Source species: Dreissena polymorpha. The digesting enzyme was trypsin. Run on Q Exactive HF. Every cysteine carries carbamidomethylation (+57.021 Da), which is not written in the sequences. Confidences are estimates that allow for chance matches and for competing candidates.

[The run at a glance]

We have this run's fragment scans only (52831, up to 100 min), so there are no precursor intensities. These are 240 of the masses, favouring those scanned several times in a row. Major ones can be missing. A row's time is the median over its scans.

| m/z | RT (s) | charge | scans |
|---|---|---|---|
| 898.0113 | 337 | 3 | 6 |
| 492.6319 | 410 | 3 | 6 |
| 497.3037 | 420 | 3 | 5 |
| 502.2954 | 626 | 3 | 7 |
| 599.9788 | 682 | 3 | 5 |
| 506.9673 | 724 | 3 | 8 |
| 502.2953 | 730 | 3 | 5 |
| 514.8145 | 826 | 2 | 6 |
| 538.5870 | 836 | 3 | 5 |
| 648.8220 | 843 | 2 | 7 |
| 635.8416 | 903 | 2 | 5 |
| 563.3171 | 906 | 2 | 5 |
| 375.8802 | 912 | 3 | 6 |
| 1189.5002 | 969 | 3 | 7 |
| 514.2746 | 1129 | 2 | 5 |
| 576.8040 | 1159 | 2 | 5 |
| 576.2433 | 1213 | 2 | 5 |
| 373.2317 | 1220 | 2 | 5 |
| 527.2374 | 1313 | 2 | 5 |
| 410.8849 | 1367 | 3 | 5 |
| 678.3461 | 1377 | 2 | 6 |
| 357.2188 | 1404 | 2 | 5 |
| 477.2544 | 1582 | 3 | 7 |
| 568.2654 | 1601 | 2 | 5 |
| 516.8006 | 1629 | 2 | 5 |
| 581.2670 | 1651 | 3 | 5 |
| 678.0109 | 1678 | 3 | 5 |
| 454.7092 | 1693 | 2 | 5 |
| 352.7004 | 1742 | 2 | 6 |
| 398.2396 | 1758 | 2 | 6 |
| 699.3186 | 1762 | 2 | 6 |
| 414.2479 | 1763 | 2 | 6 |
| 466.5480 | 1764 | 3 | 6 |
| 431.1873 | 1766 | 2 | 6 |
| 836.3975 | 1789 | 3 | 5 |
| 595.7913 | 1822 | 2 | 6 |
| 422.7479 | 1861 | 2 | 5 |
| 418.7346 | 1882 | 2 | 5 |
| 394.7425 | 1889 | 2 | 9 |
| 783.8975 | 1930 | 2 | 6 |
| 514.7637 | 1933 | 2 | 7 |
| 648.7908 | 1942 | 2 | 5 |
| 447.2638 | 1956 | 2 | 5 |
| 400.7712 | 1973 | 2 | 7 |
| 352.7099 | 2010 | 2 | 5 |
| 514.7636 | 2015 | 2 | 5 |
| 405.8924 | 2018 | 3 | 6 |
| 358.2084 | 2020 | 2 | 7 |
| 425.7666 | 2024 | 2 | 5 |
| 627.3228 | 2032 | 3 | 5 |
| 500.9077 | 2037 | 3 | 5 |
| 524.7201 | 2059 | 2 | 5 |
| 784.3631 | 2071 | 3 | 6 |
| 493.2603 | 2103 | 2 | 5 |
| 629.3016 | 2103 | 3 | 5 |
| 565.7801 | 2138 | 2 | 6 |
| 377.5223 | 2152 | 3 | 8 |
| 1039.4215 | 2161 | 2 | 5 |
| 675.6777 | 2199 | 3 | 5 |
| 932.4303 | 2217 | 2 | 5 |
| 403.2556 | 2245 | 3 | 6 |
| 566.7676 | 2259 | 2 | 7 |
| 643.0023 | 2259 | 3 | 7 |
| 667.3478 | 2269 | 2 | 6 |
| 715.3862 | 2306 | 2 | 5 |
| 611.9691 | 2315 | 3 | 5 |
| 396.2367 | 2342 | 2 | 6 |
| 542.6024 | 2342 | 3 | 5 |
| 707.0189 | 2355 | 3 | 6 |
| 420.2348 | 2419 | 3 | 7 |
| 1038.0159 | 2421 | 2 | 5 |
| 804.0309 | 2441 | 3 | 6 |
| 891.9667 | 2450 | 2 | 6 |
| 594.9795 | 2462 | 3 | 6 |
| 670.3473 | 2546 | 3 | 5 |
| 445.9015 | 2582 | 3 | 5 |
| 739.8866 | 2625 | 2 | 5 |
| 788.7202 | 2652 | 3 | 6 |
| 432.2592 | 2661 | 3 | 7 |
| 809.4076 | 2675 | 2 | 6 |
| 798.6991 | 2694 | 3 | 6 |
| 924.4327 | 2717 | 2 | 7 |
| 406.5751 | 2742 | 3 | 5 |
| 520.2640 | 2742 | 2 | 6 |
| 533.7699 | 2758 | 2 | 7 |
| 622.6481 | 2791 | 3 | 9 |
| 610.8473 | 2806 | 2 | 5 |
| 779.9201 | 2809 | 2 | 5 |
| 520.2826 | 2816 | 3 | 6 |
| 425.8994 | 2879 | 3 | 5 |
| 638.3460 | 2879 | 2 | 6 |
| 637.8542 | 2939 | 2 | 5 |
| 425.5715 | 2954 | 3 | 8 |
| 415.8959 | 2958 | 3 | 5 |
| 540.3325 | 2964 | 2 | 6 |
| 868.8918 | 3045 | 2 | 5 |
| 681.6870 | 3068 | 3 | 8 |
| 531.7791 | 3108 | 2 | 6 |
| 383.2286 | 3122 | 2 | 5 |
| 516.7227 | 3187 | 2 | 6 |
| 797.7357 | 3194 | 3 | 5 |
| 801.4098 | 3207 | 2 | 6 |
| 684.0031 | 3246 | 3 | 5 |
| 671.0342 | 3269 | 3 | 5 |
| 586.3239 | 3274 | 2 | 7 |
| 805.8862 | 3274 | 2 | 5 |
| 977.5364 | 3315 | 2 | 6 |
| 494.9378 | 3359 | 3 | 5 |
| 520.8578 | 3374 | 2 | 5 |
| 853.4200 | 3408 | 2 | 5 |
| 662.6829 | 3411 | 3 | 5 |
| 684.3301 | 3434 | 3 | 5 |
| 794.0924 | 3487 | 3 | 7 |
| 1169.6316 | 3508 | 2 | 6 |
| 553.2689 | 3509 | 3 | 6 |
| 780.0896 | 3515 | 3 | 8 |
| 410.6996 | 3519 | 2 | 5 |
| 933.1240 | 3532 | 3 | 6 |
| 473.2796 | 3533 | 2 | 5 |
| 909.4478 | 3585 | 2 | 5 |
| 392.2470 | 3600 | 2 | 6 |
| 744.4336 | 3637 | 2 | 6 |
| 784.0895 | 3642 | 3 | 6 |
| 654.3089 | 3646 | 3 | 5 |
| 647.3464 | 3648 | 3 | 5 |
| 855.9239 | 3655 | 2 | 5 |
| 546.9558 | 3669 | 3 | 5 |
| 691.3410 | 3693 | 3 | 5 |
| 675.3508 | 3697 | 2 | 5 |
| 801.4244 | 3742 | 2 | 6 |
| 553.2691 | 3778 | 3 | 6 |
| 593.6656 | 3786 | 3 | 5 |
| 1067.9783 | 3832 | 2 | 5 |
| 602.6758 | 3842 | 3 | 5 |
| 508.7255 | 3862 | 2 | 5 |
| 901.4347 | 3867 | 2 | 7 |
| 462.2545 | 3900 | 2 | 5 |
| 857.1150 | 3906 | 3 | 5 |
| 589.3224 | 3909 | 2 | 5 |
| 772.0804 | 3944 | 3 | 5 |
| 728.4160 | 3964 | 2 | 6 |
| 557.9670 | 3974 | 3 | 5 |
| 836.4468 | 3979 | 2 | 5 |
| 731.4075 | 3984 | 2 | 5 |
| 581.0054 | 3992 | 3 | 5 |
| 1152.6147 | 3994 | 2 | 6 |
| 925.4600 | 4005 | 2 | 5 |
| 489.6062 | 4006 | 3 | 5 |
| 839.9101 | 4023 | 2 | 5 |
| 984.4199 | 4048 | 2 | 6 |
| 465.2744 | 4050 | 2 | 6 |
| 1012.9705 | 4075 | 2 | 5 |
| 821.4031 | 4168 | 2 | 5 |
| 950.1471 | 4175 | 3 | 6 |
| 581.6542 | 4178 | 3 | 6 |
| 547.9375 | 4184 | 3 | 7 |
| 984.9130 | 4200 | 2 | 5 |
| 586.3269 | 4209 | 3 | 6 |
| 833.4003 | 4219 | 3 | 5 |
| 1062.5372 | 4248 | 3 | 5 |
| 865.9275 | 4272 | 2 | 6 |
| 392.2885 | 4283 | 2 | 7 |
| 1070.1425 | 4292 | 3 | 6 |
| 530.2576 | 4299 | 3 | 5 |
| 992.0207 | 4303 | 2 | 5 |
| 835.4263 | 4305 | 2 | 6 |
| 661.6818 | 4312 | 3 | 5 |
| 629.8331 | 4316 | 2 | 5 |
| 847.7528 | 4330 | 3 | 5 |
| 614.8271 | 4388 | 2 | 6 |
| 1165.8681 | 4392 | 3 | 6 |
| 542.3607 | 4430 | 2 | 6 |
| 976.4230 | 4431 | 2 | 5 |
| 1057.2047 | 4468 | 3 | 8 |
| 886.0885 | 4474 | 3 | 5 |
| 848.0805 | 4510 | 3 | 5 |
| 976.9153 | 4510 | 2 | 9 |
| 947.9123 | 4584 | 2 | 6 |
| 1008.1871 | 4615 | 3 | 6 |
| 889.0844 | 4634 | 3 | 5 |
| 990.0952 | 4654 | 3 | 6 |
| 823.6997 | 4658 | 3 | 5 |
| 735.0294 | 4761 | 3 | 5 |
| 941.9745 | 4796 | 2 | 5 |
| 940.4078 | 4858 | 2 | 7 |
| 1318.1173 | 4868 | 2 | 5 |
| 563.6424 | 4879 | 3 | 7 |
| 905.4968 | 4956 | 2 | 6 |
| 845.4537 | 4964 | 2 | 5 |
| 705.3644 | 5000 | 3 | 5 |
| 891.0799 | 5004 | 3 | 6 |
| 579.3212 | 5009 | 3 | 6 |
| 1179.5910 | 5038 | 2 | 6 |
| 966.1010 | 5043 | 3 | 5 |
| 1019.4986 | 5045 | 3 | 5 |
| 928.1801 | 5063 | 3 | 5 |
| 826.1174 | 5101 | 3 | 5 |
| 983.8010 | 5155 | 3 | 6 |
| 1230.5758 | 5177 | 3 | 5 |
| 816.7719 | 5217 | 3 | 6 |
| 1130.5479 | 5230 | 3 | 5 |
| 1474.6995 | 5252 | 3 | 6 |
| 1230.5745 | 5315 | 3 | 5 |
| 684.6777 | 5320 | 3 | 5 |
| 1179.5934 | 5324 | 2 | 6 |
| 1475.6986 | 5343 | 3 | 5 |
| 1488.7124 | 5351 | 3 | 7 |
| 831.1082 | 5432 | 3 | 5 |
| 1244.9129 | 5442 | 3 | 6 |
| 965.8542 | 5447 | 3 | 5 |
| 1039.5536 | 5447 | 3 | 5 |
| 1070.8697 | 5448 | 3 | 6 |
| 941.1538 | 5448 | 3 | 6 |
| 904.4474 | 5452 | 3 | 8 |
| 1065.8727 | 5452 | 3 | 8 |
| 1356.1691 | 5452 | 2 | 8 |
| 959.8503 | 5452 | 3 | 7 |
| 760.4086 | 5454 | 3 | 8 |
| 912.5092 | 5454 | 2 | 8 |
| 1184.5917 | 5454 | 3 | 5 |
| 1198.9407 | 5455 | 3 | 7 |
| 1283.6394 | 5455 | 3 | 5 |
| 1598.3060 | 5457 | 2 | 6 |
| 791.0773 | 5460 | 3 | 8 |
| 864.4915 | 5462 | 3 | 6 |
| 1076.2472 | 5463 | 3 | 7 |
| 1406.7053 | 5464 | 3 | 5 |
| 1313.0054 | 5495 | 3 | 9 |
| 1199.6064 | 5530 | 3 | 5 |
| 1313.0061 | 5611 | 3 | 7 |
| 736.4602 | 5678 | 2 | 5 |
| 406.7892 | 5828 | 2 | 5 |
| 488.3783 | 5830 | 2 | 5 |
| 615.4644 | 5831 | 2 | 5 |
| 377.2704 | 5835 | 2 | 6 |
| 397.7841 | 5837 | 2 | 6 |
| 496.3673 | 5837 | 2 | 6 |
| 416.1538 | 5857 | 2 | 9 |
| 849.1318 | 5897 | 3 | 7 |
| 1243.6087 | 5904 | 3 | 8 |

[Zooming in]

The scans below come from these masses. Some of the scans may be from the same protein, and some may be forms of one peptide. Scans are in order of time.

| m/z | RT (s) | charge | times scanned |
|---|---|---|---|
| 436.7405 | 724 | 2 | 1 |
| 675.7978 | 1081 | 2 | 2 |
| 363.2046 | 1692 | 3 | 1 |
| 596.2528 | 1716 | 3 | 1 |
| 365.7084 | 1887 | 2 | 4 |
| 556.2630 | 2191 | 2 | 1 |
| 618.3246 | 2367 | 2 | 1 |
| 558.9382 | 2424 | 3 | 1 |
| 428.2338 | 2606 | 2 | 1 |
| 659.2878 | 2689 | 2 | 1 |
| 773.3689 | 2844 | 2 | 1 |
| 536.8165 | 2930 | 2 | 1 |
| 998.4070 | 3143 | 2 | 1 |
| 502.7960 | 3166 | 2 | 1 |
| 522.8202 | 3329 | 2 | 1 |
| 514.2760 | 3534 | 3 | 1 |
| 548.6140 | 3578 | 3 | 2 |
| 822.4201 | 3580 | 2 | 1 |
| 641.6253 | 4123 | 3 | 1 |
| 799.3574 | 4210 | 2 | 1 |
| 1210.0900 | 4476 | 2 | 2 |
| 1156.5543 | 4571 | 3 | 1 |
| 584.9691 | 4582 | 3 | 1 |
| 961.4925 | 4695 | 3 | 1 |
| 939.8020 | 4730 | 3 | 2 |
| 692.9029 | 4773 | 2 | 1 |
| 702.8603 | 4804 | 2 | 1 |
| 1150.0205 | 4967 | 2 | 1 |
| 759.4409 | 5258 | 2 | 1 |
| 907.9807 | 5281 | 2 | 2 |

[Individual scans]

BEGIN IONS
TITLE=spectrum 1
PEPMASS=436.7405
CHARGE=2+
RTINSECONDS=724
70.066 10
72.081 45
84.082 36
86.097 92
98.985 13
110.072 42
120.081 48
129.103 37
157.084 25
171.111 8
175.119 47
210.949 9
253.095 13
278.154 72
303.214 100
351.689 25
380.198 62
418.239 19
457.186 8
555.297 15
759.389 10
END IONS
Peak assignments:
175.12  y1 +R
303.21  y2 +K
418.24  y3 +D
555.30  y4 +H
278.15  y4++
351.69  y5++ +F
759.39  y6 +G
380.20  y6++
171.11  b2 +IG
253.10  int(HD)
457.19  int(GFHD)
84.08  Imm-K-NH3
86.10  Imm-L/I
110.07  Imm-H
120.08  Imm-F
Sequence: IGFHDKR
How sure: confident, 99%
Protein: EF-hand domain-containing protein (DPMN_027016, A0A9D4LSB1)

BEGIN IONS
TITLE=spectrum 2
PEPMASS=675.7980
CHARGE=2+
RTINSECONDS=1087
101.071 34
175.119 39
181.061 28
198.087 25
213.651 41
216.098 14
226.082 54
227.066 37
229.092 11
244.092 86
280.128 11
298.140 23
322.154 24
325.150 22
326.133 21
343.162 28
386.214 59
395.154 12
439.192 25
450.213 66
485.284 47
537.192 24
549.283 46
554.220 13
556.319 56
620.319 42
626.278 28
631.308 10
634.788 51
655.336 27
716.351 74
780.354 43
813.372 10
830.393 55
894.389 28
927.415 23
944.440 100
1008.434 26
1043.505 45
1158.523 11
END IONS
Peak assignments:
175.12  y1 +R
322.15  y2 +M[+15.9949]
450.21  y3 +Q
549.28  y4 +V
620.32  y5 +A
780.35  y6 +C
894.39  y7 +N
1008.43  y8 +N
244.09  b2 +QD
343.16  b3 +V
386.21  y3-CH4SO
485.28  y4-CH4SO
556.32  y5-CH4SO
716.35  y6-CH4SO
830.39  y7-CH4SO
944.44  y8-CH4SO
1043.51  y9-CH4SO
226.08  b2-H2O
227.07  b2-NH3
325.15  b3-H2O
326.13  b3-NH3
439.19  b4-H2O
554.22  b5-NH3
101.07  a1
216.10  a2
229.09  int(NN)
Sequence: QDVNNCAVQM[+15.9949]R
How sure: confident, 99%
Protein: Fibrinogen C-terminal domain-containing protein (DPMN_129865, A0A9D4H1Y3)

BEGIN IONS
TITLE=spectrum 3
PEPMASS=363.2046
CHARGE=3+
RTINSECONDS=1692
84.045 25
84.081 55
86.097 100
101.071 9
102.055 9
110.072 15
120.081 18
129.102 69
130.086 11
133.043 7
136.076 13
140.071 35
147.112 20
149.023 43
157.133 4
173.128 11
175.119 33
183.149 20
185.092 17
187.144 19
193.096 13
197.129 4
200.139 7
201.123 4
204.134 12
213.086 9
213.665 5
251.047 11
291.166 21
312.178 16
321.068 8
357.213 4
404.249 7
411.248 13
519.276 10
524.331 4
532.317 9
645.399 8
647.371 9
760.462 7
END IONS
Peak assignments:
147.11  y1 +K
204.13  y2 +G
291.17  y3 +S
404.25  y4 +I
519.28  y5 +D
647.37  y6 +K
760.46  y7 +L
129.10  y1-H2O
130.09  y1-NH3
213.09  b2-H2O
102.06  a1
357.21  int(LKD)
84.05  Imm-E-H2O
84.08  Imm-K-NH3
86.10  Imm-L/I
Sequence: ETPLKDISGK
How sure: confident, 99%
Protein: Uncharacterized protein (DPMN_114153, A0A9D4KIX5)

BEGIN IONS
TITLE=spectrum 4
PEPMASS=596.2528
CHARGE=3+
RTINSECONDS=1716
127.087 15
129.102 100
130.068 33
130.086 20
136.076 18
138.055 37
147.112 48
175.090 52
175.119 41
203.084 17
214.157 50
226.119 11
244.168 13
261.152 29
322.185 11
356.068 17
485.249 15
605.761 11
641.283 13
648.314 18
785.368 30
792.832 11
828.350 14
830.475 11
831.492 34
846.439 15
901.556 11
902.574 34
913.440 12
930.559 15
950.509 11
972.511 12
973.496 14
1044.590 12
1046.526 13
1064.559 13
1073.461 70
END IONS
Peak assignments:
175.12  y1 +R
322.19  y2 +F
485.25  y3 +Y
648.31  y4 +Y
785.37  y5 +H
913.44  y6 +Q
1073.46  y7 +C
605.76  y8++ +H
641.28  y9++ +A
792.83  y12++ +STD
828.35  y13++ +A
203.08  b2 +MA
175.09  a2
136.08  Imm-Y
Sequence: MASTDAHCQHYYFR
How sure: confident, 99%
Protein: Uncharacterized protein (DPMN_114153, A0A9D4KIX5)

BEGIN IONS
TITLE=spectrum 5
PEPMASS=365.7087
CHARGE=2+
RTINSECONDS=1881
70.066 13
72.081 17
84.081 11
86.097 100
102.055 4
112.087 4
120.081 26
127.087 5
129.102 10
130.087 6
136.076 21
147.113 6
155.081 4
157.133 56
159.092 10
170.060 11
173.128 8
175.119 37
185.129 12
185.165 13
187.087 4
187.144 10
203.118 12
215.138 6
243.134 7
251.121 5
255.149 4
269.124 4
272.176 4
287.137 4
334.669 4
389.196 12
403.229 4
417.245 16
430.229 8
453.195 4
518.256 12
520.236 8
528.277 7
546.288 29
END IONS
Peak assignments:
147.11  y1 +K
417.25  y4 +GNV
546.29  y5 +E
185.13  b2 +LA
129.10  y1-H2O
130.09  y1-NH3
528.28  y5-H2O
157.13  a2
72.08  Imm-V
84.08  Imm-K-NH3
86.10  Imm-L/I
102.06  Imm-E
Sequence: LAEGNVK
How sure: doubtful, 35%
Protein: NACHT domain-containing protein (DPMN_172344, A0A9D4E2R5), if the peptide is right

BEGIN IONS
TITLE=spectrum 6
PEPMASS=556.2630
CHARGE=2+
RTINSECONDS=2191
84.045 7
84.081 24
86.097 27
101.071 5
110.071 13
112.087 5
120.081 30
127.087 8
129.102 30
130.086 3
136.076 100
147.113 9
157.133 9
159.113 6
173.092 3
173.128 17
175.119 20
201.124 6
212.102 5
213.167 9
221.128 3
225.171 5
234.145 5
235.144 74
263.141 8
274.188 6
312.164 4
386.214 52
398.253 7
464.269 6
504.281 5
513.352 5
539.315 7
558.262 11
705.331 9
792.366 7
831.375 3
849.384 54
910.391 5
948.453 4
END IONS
Peak assignments:
175.12  y1 +R
386.21  y4 +GPG
558.26  y6 +GD
705.33  y7 +F
792.37  y8 +S
849.38  y9 +G
948.45  y10 +V
263.14  b2 +YV
312.16  y3-NH3
831.38  y9-H2O
235.14  a2
212.10  int(GPG)
112.09  Imm-R-NH3
120.08  Imm-F
136.08  Imm-Y
Sequence: YVGSFGDGPGR
How sure: confident, 99%
Protein: Uncharacterized protein (DPMN_107826, A0A9D4K7M1)

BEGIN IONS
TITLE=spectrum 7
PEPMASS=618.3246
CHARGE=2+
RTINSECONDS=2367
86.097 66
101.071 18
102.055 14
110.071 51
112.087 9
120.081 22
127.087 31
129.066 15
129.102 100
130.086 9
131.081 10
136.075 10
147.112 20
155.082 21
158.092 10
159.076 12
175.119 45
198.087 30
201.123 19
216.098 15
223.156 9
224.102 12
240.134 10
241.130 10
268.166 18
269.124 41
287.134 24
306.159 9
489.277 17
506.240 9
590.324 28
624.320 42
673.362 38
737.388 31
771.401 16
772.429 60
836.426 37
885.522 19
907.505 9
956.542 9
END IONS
Peak assignments:
175.12  y1 +R
489.28  y5
590.32  y6 +T
836.43  y8 +VM[+15.9949]
129.07  b2 +GA
216.10  b3 +S
287.13  b4 +A
158.09  y1-NH3
673.36  y7-CH4SO
772.43  y8-CH4SO
198.09  b3-H2O
269.12  b4-H2O
101.07  a2
86.10  Imm-L/I
112.09  Imm-R-NH3
Sequence: GASAIVM[+15.9949]TGGLSR
How sure: confident, 99%
Protein: Uncharacterized protein (DPMN_114153, A0A9D4KIX5)

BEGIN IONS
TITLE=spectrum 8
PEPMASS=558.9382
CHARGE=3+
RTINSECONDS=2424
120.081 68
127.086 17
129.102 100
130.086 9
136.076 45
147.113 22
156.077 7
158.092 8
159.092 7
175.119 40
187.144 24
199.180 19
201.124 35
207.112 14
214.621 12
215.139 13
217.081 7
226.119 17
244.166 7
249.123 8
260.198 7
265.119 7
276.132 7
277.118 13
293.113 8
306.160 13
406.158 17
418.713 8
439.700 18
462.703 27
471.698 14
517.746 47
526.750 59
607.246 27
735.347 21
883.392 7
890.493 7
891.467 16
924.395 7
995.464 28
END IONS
Peak assignments:
175.12  y1 +R
306.16  y2 +M
607.25  y5 +GDE
735.35  y6 +K
995.46  y8 +PY
158.09  y1-NH3
120.08  Imm-F
136.08  Imm-Y
Sequence: KFEFQPYKGDEMR
How sure: fairly confident, 90%
Protein: SLIT-ROBO Rho GTPase activating protein (DPMN_005058, A0A9D4MPM5)

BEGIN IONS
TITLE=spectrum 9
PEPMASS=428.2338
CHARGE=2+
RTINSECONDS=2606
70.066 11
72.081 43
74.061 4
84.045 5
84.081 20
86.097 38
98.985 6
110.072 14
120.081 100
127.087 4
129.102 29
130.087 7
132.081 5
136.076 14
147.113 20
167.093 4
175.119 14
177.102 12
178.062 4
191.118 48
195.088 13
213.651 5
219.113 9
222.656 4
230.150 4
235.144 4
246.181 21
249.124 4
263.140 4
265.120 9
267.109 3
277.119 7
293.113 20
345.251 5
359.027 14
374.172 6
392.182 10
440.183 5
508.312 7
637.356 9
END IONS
Peak assignments:
147.11  y1 +K
246.18  y2 +V
345.25  y3 +V
508.31  y4 +Y
637.36  y5 +E
219.11  b2 +AF
129.10  y1-H2O
130.09  y1-NH3
191.12  a2
235.14  int(YV-CO)
249.12  int(FE-CO)
263.14  int(YV)
265.12  int(EY-CO)
277.12  int(FE)
293.11  int(EY)
374.17  int(EYV-H2O)
392.18  int(EYV)
440.18  int(FEY)
72.08  Imm-V
84.05  Imm-E-H2O
84.08  Imm-K-NH3
120.08  Imm-F
136.08  Imm-Y
Sequence: AFEYVVK
How sure: confident, 99%
Protein: Uncharacterized protein (DPMN_107826, A0A9D4K7M1)

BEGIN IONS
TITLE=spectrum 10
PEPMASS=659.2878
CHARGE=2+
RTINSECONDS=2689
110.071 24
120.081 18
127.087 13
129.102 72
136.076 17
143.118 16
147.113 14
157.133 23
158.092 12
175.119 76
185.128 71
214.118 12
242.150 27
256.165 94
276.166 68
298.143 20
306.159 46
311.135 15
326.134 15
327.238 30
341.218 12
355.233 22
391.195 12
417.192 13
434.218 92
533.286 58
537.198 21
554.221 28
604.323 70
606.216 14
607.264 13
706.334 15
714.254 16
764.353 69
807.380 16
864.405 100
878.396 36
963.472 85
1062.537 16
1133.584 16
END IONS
Peak assignments:
175.12  y1 +R
306.16  y2 +M
434.22  y3 +Q
533.29  y4 +V
604.32  y5 +A
764.35  y6 +C
878.40  y7 +N
326.13  b3 +[-17.0265]-QDV
554.22  b5 +NN
714.25  b6 +C
158.09  y1-NH3
417.19  y3-NH3
537.20  b5-NH3
298.14  a3
214.12  int(VN)
Sequence: [-17.0265]-QDVNNCAVQMR
How sure: confident, 99%
Protein: Fibrinogen C-terminal domain-containing protein (DPMN_129865, A0A9D4H1Y3)

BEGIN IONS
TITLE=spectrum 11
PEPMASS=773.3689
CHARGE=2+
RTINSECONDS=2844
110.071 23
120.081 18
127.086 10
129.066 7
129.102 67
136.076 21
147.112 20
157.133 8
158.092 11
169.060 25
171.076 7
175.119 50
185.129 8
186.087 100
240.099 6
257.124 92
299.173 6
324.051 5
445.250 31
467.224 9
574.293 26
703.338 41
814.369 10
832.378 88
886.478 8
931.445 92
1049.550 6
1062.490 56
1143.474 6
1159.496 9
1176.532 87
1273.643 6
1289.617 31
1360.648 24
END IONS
Peak assignments:
175.12  y1 +R
445.25  y4 +GNV
574.29  y5 +E
703.34  y6 +E
832.38  y7 +E
931.45  y8 +V
1062.49  y9 +M
1176.53  y10 +N
1289.62  y11 +L
1360.65  y12 +A
186.09  b2 +GQ
257.12  b3 +A
814.37  y7-H2O
1159.50  y10-NH3
169.06  b2-NH3
240.10  b3-NH3
467.22  b5-NH3
158.09  a2
157.13  int(AL-CO)
185.13  int(AL)
299.17  int(ALN)
Sequence: GQALNMVEEEGNVR
How sure: confident, 99%
Protein: Uncharacterized protein (DPMN_032401, A0A9D4M446)

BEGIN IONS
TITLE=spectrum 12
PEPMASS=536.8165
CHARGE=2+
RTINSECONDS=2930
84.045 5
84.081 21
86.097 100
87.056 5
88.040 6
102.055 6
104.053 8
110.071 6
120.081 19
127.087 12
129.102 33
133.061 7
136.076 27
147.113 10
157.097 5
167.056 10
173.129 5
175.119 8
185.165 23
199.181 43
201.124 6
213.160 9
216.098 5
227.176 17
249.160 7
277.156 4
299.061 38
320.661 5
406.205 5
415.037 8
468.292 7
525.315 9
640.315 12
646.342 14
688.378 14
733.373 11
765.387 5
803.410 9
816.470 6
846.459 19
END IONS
Peak assignments:
147.11  y1 +K
646.34  y6
733.37  y7 +S
846.46  y8 +L
227.18  b2 +LI
129.10  y1-H2O
199.18  a2
84.08  Imm-K-NH3
86.10  Imm-L/I
88.04  Imm-D
Sequence: LILSPTDSVK
How sure: fairly confident, 90%
Protein: Uncharacterized protein (DPMN_032401, A0A9D4M446)

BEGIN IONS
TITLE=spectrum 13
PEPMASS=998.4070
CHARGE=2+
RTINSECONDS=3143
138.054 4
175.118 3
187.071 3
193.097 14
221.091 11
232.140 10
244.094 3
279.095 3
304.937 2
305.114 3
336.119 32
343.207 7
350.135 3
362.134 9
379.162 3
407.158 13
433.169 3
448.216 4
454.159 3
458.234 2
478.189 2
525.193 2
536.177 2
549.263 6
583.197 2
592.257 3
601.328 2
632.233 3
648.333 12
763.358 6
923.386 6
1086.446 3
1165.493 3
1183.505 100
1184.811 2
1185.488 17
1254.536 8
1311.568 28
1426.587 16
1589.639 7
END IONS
Peak assignments:
175.12  y1 +R
232.14  y2 +G
448.22  y4 +SE
549.26  y5 +T
648.33  y6 +V
763.36  y7 +D
923.39  y8 +C
1086.45  y9 +Y
1183.51  y10 +P
592.26  y10++
1254.54  y11 +A
1311.57  y12 +G
1426.59  y13 +D
1589.64  y14 +Y
221.09  b2 +GY
336.12  b3 +D
407.16  b4 +A
1165.49  y10-H2O
193.10  a2
379.16  a4
187.07  int(DA)
244.09  int(DGA)
279.10  int(YD)
350.14  int(YDA)
536.18  int(PYCD)
Sequence: GYDAYDGAPYCDVTSEGR
How sure: confident, 99%
Protein: Uncharacterized protein (DPMN_107826, A0A9D4K7M1)

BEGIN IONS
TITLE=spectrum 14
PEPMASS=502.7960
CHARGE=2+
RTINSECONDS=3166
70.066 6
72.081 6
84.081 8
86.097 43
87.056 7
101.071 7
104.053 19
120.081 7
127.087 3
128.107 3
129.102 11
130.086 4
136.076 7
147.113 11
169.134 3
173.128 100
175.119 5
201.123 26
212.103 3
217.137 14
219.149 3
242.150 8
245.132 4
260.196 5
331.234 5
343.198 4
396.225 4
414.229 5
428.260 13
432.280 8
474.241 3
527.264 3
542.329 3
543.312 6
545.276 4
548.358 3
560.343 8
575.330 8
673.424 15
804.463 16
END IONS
Peak assignments:
147.11  y1 +K
260.20  y2 +I
331.23  y3 +A
432.28  y4 +T
560.34  y5 +Q
673.42  y6 +L
804.46  y7 +M
201.12  b2 +SL
129.10  y1-H2O
130.09  y1-NH3
542.33  y5-H2O
543.31  y5-NH3
173.13  a2
217.14  int(LM-CO)
242.15  int(LQ)
245.13  int(LM)
343.20  int(LQT)
474.24  int(MLQT)
84.08  Imm-K-NH3
86.10  Imm-L/I
101.07  Imm-Q
104.05  Imm-M
Sequence: SLMLQTAIK
How sure: confident, 99%
Protein: Uncharacterized protein (DPMN_114153, A0A9D4KIX5)

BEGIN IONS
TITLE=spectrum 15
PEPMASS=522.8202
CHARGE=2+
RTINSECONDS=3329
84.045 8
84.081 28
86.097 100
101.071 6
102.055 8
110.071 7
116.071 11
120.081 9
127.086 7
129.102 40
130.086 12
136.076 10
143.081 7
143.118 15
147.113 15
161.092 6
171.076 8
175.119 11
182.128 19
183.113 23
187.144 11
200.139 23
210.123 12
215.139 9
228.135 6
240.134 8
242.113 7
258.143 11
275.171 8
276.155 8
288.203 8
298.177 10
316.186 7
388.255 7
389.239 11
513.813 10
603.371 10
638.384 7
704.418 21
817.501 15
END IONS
Peak assignments:
147.11  y1 +K
276.16  y2 +E
389.24  y3 +L
603.37  y5 +TL
704.42  y6 +T
817.50  y7 +I
228.14  b2 +QV
129.10  y1-H2O
130.09  y1-NH3
258.14  y2-H2O
210.12  b2-H2O
638.38  b6-H2O
101.07  a1
200.14  a2
513.81  p-H2O++
187.14  int(IT-CO)
215.14  int(IT)
298.18  int(ITT-H2O)
316.19  int(ITT)
84.05  Imm-E-H2O
84.08  Imm-K-NH3
86.10  Imm-L/I
102.06  Imm-E
Sequence: QVITTLLEK
How sure: confident, 99%
Protein: Uncharacterized protein (DPMN_032401, A0A9D4M446)

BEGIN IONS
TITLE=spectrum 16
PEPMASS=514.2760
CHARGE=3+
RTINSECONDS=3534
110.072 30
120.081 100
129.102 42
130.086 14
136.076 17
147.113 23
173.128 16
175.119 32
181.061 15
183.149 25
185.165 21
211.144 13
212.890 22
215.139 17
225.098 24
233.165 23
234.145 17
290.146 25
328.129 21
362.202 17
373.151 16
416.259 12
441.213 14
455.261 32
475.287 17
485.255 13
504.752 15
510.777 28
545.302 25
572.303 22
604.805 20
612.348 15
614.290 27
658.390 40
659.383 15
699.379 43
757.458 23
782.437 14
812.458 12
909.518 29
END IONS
Peak assignments:
147.11  y1 +K
234.15  y2 +S
362.20  y3 +Q
475.29  y4 +L
612.35  y5 +H
699.38  y6 +S
812.46  y7 +L
909.52  y8 +P
455.26  y8++
129.10  y1-H2O
130.09  y1-NH3
510.78  y9-H2O++
225.10  b2-H2O
373.15  b3-NH3
485.26  b4-H2O
614.29  b5-H2O
183.15  int(PL-CO)
211.14  int(PL)
110.07  Imm-H
120.08  Imm-F
Sequence: QNFLEPLSHLQSK
How sure: confident, 99%
Protein: Uncharacterized protein (DPMN_109812, A0A9D4KBR0)
Probable second peptide in the scan: AGKIDSPLVLEQLR [z=3] - y1 175.12, y3 416.26, y4 545.30, b6 572.30, y5 658.39, y6 757.46, b8 782.44

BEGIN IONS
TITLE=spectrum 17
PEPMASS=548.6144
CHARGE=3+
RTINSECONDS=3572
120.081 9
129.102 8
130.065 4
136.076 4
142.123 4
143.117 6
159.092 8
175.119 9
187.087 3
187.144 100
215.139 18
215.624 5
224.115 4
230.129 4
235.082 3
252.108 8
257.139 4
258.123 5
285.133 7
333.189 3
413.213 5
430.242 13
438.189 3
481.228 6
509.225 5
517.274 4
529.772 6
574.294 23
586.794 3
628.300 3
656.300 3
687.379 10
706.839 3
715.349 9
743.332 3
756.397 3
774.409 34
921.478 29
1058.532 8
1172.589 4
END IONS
Peak assignments:
175.12  y1 +R
333.19  y3 +AS
430.24  y4 +P
215.62  y4++
517.27  y5 +S
574.29  y6 +G
687.38  y7 +L
774.41  y8 +S
921.48  y9 +F
1058.53  y10 +H
529.77  y10++
1172.59  y11 +N
586.79  y11++
715.35  y13++ +AW
215.14  b2 +TL
413.21  y4-NH3
756.40  y8-H2O
706.84  y13-NH3++
187.14  a2
224.12  int(NH-CO)
230.13  int(AW-CO)
252.11  int(NH)
257.14  int(HF-CO)
258.12  int(AW)
285.13  int(HF)
438.19  int(WNH)
509.23  int(AWNH)
120.08  Imm-F
159.09  Imm-W
Sequence: TLAWNHFSLGSPASR
How sure: confident, 99%
Protein: Fibrinogen C-terminal domain-containing protein (DPMN_129865, A0A9D4H1Y3)

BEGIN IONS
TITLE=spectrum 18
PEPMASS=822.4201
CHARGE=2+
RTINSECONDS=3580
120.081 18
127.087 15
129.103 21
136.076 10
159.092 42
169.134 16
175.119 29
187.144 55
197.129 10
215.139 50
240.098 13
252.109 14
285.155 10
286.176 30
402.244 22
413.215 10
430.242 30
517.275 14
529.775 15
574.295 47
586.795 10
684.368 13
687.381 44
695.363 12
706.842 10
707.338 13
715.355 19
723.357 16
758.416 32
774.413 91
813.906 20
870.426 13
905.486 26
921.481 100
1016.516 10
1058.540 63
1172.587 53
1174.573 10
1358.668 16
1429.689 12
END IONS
The same neutral mass as scan 17, in a different charge state and at about the same time. Shared peaks include scan 17's y7, y8, y9, y10, y10++, y11, y11++ and y13++.
Peak assignments:
175.12  y1 +R
430.24  y4 +PAS
517.28  y5 +S
574.30  y6 +G
687.38  y7 +L
774.41  y8 +S
921.48  y9 +F
1058.54  y10 +H
529.78  y10++
1172.59  y11 +N
586.80  y11++
1358.67  y12 +W
1429.69  y13 +A
715.36  y13++
215.14  b2 +TL
286.18  b3 +A
723.36  b6 +WNH
870.43  b7 +F
413.22  y4-NH3
706.84  y13-NH3++
197.13  b2-H2O
187.14  a2
695.36  a6
813.91  p-NH3++
252.11  int(NH)
120.08  Imm-F
159.09  Imm-W
707.34  y13-NH3++ iso1
Sequence: TLAWNHFSLGSPASR
How sure: confident, 99%
Protein: Fibrinogen C-terminal domain-containing protein (DPMN_129865, A0A9D4H1Y3)

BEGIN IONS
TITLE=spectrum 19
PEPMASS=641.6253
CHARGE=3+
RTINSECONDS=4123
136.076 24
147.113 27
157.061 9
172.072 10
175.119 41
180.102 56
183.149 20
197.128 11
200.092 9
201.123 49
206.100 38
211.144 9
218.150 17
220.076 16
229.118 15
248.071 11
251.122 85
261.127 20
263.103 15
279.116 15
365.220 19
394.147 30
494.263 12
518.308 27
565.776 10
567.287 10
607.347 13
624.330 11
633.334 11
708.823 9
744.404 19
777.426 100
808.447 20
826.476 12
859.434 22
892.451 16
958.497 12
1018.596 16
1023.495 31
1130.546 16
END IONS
Peak assignments:
147.11  y1 +K
218.15  y2 +A
365.22  y3 +F
494.26  y4 +E
607.35  y5 +L
744.40  y6 +H
859.43  y7 +D
958.50  y8 +V
1130.55  y10 +GD
565.78  y10++
708.82  y13++ +NGD
279.12  b2 +MF
394.15  b3 +D
201.12  y2-NH3
251.12  a2
Sequence: MFDINGDGDVDHLEFAK
How sure: confident, 99%
Protein: EF-hand domain-containing protein (DPMN_027016, A0A9D4LSB1)

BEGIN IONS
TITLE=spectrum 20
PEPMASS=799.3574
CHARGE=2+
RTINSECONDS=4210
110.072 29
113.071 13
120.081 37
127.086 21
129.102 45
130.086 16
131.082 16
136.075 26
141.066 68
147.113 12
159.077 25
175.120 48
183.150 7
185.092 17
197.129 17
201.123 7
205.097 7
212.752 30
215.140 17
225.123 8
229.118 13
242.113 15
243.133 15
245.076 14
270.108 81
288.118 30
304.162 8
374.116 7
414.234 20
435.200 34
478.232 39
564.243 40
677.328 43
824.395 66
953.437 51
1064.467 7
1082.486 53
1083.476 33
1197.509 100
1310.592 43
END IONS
Peak assignments:
175.12  y1 +R
304.16  y2 +E
435.20  y3 +M
564.24  y4 +E
677.33  y5 +I
824.40  y6 +F
953.44  y7 +E
1082.49  y8 +E
1197.51  y9 +D
1310.59  y10 +L
159.08  b2 +GT
288.12  b3 +E
1064.47  y8-H2O
141.07  b2-H2O
270.11  b3-H2O
131.08  a2
201.12  int(LD-CO)
215.14  int(EL-CO)
225.12  int(EL-H2O)
229.12  int(LD)
243.13  int(EL)
245.08  int(DE)
120.08  Imm-F
Sequence: GTELDEEFIEMER
How sure: confident, 99%
Protein: Uncharacterized protein (DPMN_109812, A0A9D4KBR0)

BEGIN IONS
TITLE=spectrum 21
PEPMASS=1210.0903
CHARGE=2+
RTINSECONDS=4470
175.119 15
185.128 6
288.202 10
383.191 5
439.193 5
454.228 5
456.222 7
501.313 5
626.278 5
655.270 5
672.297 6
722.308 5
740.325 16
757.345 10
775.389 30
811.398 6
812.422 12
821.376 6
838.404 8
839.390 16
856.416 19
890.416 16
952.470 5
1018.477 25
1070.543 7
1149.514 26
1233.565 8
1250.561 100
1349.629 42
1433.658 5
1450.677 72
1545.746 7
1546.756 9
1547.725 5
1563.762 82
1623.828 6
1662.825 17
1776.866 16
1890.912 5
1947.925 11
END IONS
Peak assignments:
175.12  y1 +R
288.20  y2 +I
501.31  y4 +NV
775.39  y6 +CN
890.42  y7 +D
1018.48  y8 +Q
1149.51  y9 +M
1250.56  y10 +T
1349.63  y11 +V
1450.68  y12 +T
1563.76  y13 +L
1662.83  y14 +V
1776.87  y15 +N
1890.91  y16 +N
1947.93  y17 +G
185.13  b2 +AL
757.35  b8
856.42  b9 +V
1070.54  b11 +LT
1433.66  y12-NH3
1545.75  y13-H2O
383.19  b4-H2O
454.23  b5-H2O
626.28  b7-NH3
740.33  b8-NH3
838.40  b9-H2O
839.39  b9-NH3
952.47  b10-NH3
1546.76  y13-H2O iso1
Sequence: ALTDAGNNVLTVTMQDCNNVIR
How sure: confident, 99%
Protein: Fibrinogen C-terminal domain-containing protein (DPMN_129865, A0A9D4H1Y3)

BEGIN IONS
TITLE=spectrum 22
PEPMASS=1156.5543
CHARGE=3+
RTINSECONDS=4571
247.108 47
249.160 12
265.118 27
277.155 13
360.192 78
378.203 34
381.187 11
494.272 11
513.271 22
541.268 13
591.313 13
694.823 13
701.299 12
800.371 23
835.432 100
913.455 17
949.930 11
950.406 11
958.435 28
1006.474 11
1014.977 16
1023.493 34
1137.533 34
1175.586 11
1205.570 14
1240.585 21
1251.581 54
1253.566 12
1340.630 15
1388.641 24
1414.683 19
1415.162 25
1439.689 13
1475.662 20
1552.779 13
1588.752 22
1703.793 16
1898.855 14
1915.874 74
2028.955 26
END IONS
Peak assignments:
591.31  y5
835.43  y7 +PF
1023.49  y9 +GM
1137.53  y10 +N
1251.58  y11 +N
1388.64  y12 +H
694.82  y12++
1475.66  y13 +S
1588.75  y14 +L
1703.79  y15 +D
1915.87  y17 +PD
958.44  y17++
2028.96  y18 +L
1014.98  y18++
1240.59  y23++
265.12  b2 +YT
378.20  b3 +L
541.27  b4 +Y
1340.63  b12
1439.69  b13 +V
1552.78  b14 +L
1006.47  y9-NH3
1898.86  y17-NH3
949.93  y17-NH3++
247.11  b2-H2O
360.19  b3-H2O
513.27  a4
249.16  int(LY-CO)
277.16  int(LY)
381.19  int(SGHV)
Sequence: YTLYVNSFASGHVLPDDLSHNNGMPFSTIDR
How sure: confident, 99%
Protein: Fibrinogen C-terminal domain-containing protein (DPMN_129865, A0A9D4H1Y3)

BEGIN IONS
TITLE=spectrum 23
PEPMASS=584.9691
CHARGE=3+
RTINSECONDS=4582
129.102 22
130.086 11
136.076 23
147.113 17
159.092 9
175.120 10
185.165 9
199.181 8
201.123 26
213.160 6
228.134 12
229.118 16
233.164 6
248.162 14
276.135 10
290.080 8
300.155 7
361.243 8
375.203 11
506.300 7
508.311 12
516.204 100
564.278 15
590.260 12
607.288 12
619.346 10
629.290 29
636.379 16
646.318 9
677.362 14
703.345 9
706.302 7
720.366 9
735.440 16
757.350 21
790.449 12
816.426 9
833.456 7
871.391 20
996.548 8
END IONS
Peak assignments:
147.11  y1 +K
248.16  y2 +T
361.24  y3 +I
508.31  y4 +F
636.38  y5 +Q
735.44  y6 +V
996.55  y8 +NF
619.35  y10++ +IQ
516.20  b4
629.29  b5 +I
757.35  b6 +Q
871.39  b7 +N
129.10  y1-H2O
130.09  y1-NH3
201.12  int(DI-CO)
228.13  int(VQ)
229.12  int(DI)
276.14  int(QF)
375.20  int(FVQ)
Sequence: RDEDIQNFVQFITK
How sure: confident, 99%
Protein: Enoyl-CoA delta isomerase 1, mitochondrial (DPMN_024506, A0A9D4LPG3)

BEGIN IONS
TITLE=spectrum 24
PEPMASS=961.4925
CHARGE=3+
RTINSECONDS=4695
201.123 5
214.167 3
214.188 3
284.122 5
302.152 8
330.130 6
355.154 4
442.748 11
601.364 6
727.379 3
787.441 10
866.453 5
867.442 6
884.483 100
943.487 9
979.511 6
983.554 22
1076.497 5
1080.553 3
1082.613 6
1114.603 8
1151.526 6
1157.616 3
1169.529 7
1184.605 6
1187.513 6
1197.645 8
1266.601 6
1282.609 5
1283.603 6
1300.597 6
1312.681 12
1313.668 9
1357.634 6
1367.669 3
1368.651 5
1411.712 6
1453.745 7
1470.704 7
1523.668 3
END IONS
Peak assignments:
601.36  y5
787.44  y7 +GE
884.48  y8 +P
442.75  y8++
983.55  y9 +V
1082.61  y10 +V
1197.65  y11 +D
1312.68  y12 +D
302.15  b3 +GLM
1187.51  b11
1300.60  b12 +I
1357.63  b13 +G
1470.70  b14 +L
867.44  y8-NH3
1282.61  b12-H2O
201.12  int(SI)
284.12  int(PGE)
330.13  int(VDD)
1283.60  b12-H2O iso1
Sequence: GLMMTTEQAHSIGLVDDVVPGEAILER selected as M+1
How sure: fairly confident, 90%
Protein: Enoyl-CoA delta isomerase 1, mitochondrial (DPMN_024506, A0A9D4LPG3)

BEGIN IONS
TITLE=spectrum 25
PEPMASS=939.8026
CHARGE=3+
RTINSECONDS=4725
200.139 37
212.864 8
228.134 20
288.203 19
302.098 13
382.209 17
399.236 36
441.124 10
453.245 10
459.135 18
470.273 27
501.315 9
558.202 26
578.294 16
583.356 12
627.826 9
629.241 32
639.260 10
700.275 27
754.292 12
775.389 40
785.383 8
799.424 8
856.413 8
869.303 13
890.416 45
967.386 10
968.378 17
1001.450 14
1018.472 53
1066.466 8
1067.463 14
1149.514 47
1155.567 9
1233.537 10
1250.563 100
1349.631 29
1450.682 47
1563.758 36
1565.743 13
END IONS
Compared with scan 21, this peptide measures about 398.22 Da heavier. The peaks in common include scan 21's y6, y7, y8, y9, y10, y11, y12 and y13. Moved by the same mass: scan 21's b2 to 583.36 (b5 here), b8 to 1155.57 (b11 here).
Peak assignments:
288.20  y2 +IR
501.32  y4 +NV
775.39  y6 +CN
890.42  y7 +D
1018.47  y8 +Q
1149.51  y9 +M
1250.56  y10 +T
1349.63  y11 +V
1450.68  y12 +T
1563.76  y13 +L
228.13  b2 +NI
399.24  b3 +K[+43.0058]
470.27  b4 +A
583.36  b5 +L
799.42  b7 +TD
1155.57  b11
578.29  b11++
627.83  b12++ +V
1001.45  y8-NH3
1233.54  y10-NH3
382.21  b3-NH3
453.25  b4-NH3
200.14  a2
Sequence: NIK[+43.0058]ALTDAGNNVLTVTMQDCNNVIR
How sure: fairly confident, 90%
Protein: Fibrinogen C-terminal domain-containing protein (DPMN_129865, A0A9D4H1Y3)

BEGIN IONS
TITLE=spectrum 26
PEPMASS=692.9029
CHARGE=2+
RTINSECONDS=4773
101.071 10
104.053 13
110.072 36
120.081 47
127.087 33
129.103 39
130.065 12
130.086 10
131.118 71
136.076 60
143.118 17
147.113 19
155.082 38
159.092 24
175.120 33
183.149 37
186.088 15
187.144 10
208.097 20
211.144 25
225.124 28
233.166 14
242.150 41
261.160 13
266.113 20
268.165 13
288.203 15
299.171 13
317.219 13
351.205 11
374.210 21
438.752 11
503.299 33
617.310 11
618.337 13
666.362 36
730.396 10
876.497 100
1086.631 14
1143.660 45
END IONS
Peak assignments:
147.11  y1 +K
317.22  y3 +GL
503.30  y4 +W
666.36  y5 +Y
876.50  y7 +PI
438.75  y7++
1086.63  y9 +PL
1143.66  y10 +G
242.15  b2 +IQ
299.17  b3 +G
129.10  y1-H2O
130.09  y1-NH3
225.12  b2-NH3
127.09  int(GP-CO)
155.08  int(GP)
183.15  int(PL-CO)
186.09  int(QG)
211.14  int(PL)
268.17  int(GPL)
374.21  int(PIY)
617.31  int(PIYWG)
730.40  int(PIYWGL)
101.07  Imm-Q
136.08  Imm-Y
159.09  Imm-W
Sequence: IQGPLPIYWGLK
How sure: confident, 99%
Protein: Uncharacterized protein (DPMN_032401, A0A9D4M446)

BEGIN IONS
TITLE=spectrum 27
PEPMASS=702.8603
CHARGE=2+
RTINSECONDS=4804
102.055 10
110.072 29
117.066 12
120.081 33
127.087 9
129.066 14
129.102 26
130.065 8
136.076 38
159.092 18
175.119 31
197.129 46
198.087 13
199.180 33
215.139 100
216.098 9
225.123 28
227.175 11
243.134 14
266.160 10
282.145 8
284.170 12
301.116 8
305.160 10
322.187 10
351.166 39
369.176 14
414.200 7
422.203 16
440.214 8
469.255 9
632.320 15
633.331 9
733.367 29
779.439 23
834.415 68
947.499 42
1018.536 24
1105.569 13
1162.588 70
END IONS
Peak assignments:
175.12  y1 +R
322.19  y2 +F
469.26  y3 +F
632.32  y4 +Y
733.37  y5 +T
834.42  y6 +T
947.50  y7 +L
1018.54  y8 +A
1105.57  y9 +S
1162.59  y10 +G
243.13  b2 +EI
305.16  y2-NH3
225.12  b2-H2O
282.15  b3-H2O
369.18  b4-H2O
440.21  b5-H2O
102.06  a1
215.14  a2
198.09  int(GSA-H2O)
216.10  int(GSA)
120.08  Imm-F
136.08  Imm-Y
Sequence: EIGSALTTYFFR
How sure: confident, 99%
Protein: EF-hand domain-containing protein (DPMN_027016, A0A9D4LSB1)

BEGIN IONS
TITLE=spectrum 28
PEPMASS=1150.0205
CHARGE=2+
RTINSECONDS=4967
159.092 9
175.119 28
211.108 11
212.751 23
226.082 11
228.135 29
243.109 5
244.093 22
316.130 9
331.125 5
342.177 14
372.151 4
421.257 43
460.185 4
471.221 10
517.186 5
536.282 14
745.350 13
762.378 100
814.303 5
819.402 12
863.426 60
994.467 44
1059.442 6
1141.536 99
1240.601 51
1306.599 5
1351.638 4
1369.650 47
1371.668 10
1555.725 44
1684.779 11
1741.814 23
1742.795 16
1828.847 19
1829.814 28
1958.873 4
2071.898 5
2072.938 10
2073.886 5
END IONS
Peak assignments:
175.12  y1 +R
421.26  y3 +FV
536.28  y4 +D
762.38  y6 +PE
863.43  y7 +T
994.47  y8 +M
1141.54  y9 +F
1240.60  y10 +V
1369.65  y11 +E
1555.73  y12 +W
1684.78  y13 +E
1828.85  y15 +SG
2071.90  y17 +NE
228.14  b2 +VQ
342.18  b3 +N
471.22  b4 +E
1059.44  b9
745.35  y6-NH3
1351.64  y11-H2O
211.11  b2-NH3
226.08  int(NE-H2O)
243.11  int(QN)
244.09  int(NE)
316.13  int(EW)
331.13  int(NES)
372.15  int(QNE)
460.19  int(SGEW)
159.09  Imm-W
Sequence: VQNESGEWEVFMTPEDFVR
How sure: confident, 99%
Protein: EF-hand domain-containing protein (DPMN_027016, A0A9D4LSB1)

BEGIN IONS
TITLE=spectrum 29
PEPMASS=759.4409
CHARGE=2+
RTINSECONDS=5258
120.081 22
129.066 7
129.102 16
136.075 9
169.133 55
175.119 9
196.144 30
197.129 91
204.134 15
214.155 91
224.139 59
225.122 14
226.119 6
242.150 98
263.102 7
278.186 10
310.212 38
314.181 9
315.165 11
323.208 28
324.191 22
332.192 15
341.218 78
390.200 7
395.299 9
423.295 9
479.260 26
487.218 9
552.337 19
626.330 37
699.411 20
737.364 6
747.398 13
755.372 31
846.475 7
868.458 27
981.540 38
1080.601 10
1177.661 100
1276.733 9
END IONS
Peak assignments:
204.13  y2 +GK
332.19  y3 +Q
479.26  y4 +F
626.33  y5 +F
755.37  y6 +E
868.46  y7 +I
981.54  y8 +L
1080.60  y9 +V
1177.66  y10 +P
1276.73  y11 +V
242.15  b2 +QL
341.22  b3 +V
129.10  y1-H2O
314.18  y3-H2O
315.17  y3-NH3
737.36  y6-H2O
224.14  b2-H2O
225.12  b2-NH3
323.21  b3-H2O
324.19  b3-NH3
214.16  a2
169.13  int(VP-CO)
197.13  int(VP)
310.21  int(LVP)
390.20  int(IEF)
423.30  int(PVLI)
552.34  int(PVLIE)
699.41  int(PVLIEF)
120.08  Imm-F
Sequence: QLVPVLIEFFQGK
How sure: confident, 99%
Protein: Uncharacterized protein (DPMN_107826, A0A9D4K7M1)

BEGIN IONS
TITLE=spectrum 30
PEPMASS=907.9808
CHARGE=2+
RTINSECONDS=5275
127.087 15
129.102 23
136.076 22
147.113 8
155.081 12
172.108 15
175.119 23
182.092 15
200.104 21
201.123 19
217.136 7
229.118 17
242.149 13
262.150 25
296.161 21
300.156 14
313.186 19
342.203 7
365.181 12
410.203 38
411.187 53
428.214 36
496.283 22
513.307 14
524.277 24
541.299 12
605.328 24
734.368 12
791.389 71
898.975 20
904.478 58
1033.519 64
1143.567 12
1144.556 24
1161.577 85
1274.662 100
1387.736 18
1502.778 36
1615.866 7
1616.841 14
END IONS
Peak assignments:
175.12  y1 +R
262.15  y2 +S
605.33  y5 +TLE
734.37  y6 +E
791.39  y7 +G
904.48  y8 +L
1033.52  y9 +E
1161.58  y10 +Q
1274.66  y11 +L
1387.74  y12 +I
1502.78  y13 +D
1615.87  y14 +L
200.10  b2 +QA
313.19  b3 +L
428.21  b4 +D
541.30  b5 +I
1143.57  y10-H2O
1144.56  y10-NH3
182.09  b2-H2O
296.16  b3-NH3
410.20  b4-H2O
411.19  b4-NH3
524.28  b5-NH3
172.11  a2
513.31  a5
898.98  p-H2O++
201.12  int(LD-CO)
229.12  int(LD)
242.15  int(LQ)
300.16  int(ALD)
342.20  int(LDI)
Sequence: QALDILQELGETLESR
How sure: confident, 99%
Protein: Uncharacterized protein (DPMN_109812, A0A9D4KBR0)

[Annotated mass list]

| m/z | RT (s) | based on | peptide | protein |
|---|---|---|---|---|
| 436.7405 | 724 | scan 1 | IGFHDKR | EF-hand domain-containing protein (A0A9D4LSB1) |
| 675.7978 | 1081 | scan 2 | QDVNNCAVQM[+15.9949]R | Fibrinogen C-terminal domain-containing protein (A0A9D4H1Y3) |
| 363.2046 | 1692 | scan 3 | ETPLKDISGK | Uncharacterized protein (A0A9D4KIX5) |
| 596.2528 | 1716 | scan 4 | MASTDAHCQHYYFR | Uncharacterized protein (A0A9D4KIX5) |
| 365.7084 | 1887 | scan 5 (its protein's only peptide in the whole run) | LAEGNVK (only a guess) | NACHT domain-containing protein (A0A9D4E2R5), if the peptide is right (rests on one peptide) |
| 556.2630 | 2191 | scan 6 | YVGSFGDGPGR | Uncharacterized protein (A0A9D4K7M1) |
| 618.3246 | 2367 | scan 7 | GASAIVM[+15.9949]TGGLSR | Uncharacterized protein (A0A9D4KIX5) |
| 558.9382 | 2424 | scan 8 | KFEFQPYKGDEMR | SLIT-ROBO Rho GTPase activating protein (A0A9D4MPM5) |
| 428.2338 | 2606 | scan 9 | AFEYVVK | Uncharacterized protein (A0A9D4K7M1) |
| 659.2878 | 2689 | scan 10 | [-17.0265]-QDVNNCAVQMR | Fibrinogen C-terminal domain-containing protein (A0A9D4H1Y3) |
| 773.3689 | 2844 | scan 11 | GQALNMVEEEGNVR | Uncharacterized protein (A0A9D4M446) |
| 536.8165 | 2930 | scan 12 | LILSPTDSVK | Uncharacterized protein (A0A9D4M446) |
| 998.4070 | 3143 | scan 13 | GYDAYDGAPYCDVTSEGR | Uncharacterized protein (A0A9D4K7M1) |
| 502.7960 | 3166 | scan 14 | SLMLQTAIK | Uncharacterized protein (A0A9D4KIX5) |
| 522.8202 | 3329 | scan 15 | QVITTLLEK | Uncharacterized protein (A0A9D4M446) |
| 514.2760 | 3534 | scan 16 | QNFLEPLSHLQSK | Uncharacterized protein (A0A9D4KBR0) |
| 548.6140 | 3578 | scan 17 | TLAWNHFSLGSPASR | Fibrinogen C-terminal domain-containing protein (A0A9D4H1Y3) |
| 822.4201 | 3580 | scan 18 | TLAWNHFSLGSPASR | Fibrinogen C-terminal domain-containing protein (A0A9D4H1Y3) |
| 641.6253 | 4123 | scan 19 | MFDINGDGDVDHLEFAK | EF-hand domain-containing protein (A0A9D4LSB1) |
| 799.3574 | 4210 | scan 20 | GTELDEEFIEMER | Uncharacterized protein (A0A9D4KBR0) |
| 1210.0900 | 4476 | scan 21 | ALTDAGNNVLTVTMQDCNNVIR | Fibrinogen C-terminal domain-containing protein (A0A9D4H1Y3) |
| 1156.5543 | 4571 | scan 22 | YTLYVNSFASGHVLPDDLSHNNGMPFSTIDR | Fibrinogen C-terminal domain-containing protein (A0A9D4H1Y3) |
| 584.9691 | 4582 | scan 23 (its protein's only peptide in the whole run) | RDEDIQNFVQFITK | Enoyl-CoA delta isomerase 1, mitochondrial (A0A9D4LPG3) (rests on one peptide) |
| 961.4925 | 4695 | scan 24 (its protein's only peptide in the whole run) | GLMMTTEQAHSIGLVDDVVPGEAILER selected as M+1 | Enoyl-CoA delta isomerase 1, mitochondrial (A0A9D4LPG3) (rests on one peptide) |
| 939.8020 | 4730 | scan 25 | NIK[+43.0058]ALTDAGNNVLTVTMQDCNNVIR | Fibrinogen C-terminal domain-containing protein (A0A9D4H1Y3) |
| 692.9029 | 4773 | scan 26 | IQGPLPIYWGLK | Uncharacterized protein (A0A9D4M446) |
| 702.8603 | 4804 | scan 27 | EIGSALTTYFFR | EF-hand domain-containing protein (A0A9D4LSB1) |
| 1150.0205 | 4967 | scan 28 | VQNESGEWEVFMTPEDFVR | EF-hand domain-containing protein (A0A9D4LSB1) |
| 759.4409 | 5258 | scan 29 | QLVPVLIEFFQGK | Uncharacterized protein (A0A9D4K7M1) |
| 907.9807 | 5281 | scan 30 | QALDILQELGETLESR | Uncharacterized protein (A0A9D4KBR0) |

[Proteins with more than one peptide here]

- Scans 1, 19, 27 and 28: 4 peptides of EF-hand domain-containing protein (DPMN_027016, A0A9D4LSB1). These scans cover residues 161-167, 193-211, 282-298 and 323-334 of its 431 residues.
- Scans 2, 10, 17, 18, 21, 22 and 25: 5 peptides of Fibrinogen C-terminal domain-containing protein (DPMN_129865, A0A9D4H1Y3). These scans cover residues 130-211 of its 267 residues.
- Scans 3, 4, 7 and 14: 4 peptides of Uncharacterized protein (DPMN_114153, A0A9D4KIX5). These scans cover residues 68-81, 96-105 and 371-392 of its 565 residues.
- Scans 6, 9, 13 and 29: 4 peptides of Uncharacterized protein (DPMN_107826, A0A9D4K7M1). These scans cover residues 32-55, 68-85 and 152-158 of its 206 residues.
- Scans 11, 12, 15 and 26: 4 peptides of Uncharacterized protein (DPMN_032401, A0A9D4M446). These scans cover residues 220-245, 373-381 and 416-425 of its 519 residues.
- Scans 16, 20 and 30: 3 peptides of Uncharacterized protein (DPMN_109812, A0A9D4KBR0). These scans cover residues 26-38, 137-149 and 237-252 of its 365 residues.
- Scans 23 and 24: 2 peptides of Enoyl-CoA delta isomerase 1, mitochondrial (DPMN_024506, A0A9D4LPG3). These scans cover residues 195-221 and 256-269 of its 289 residues.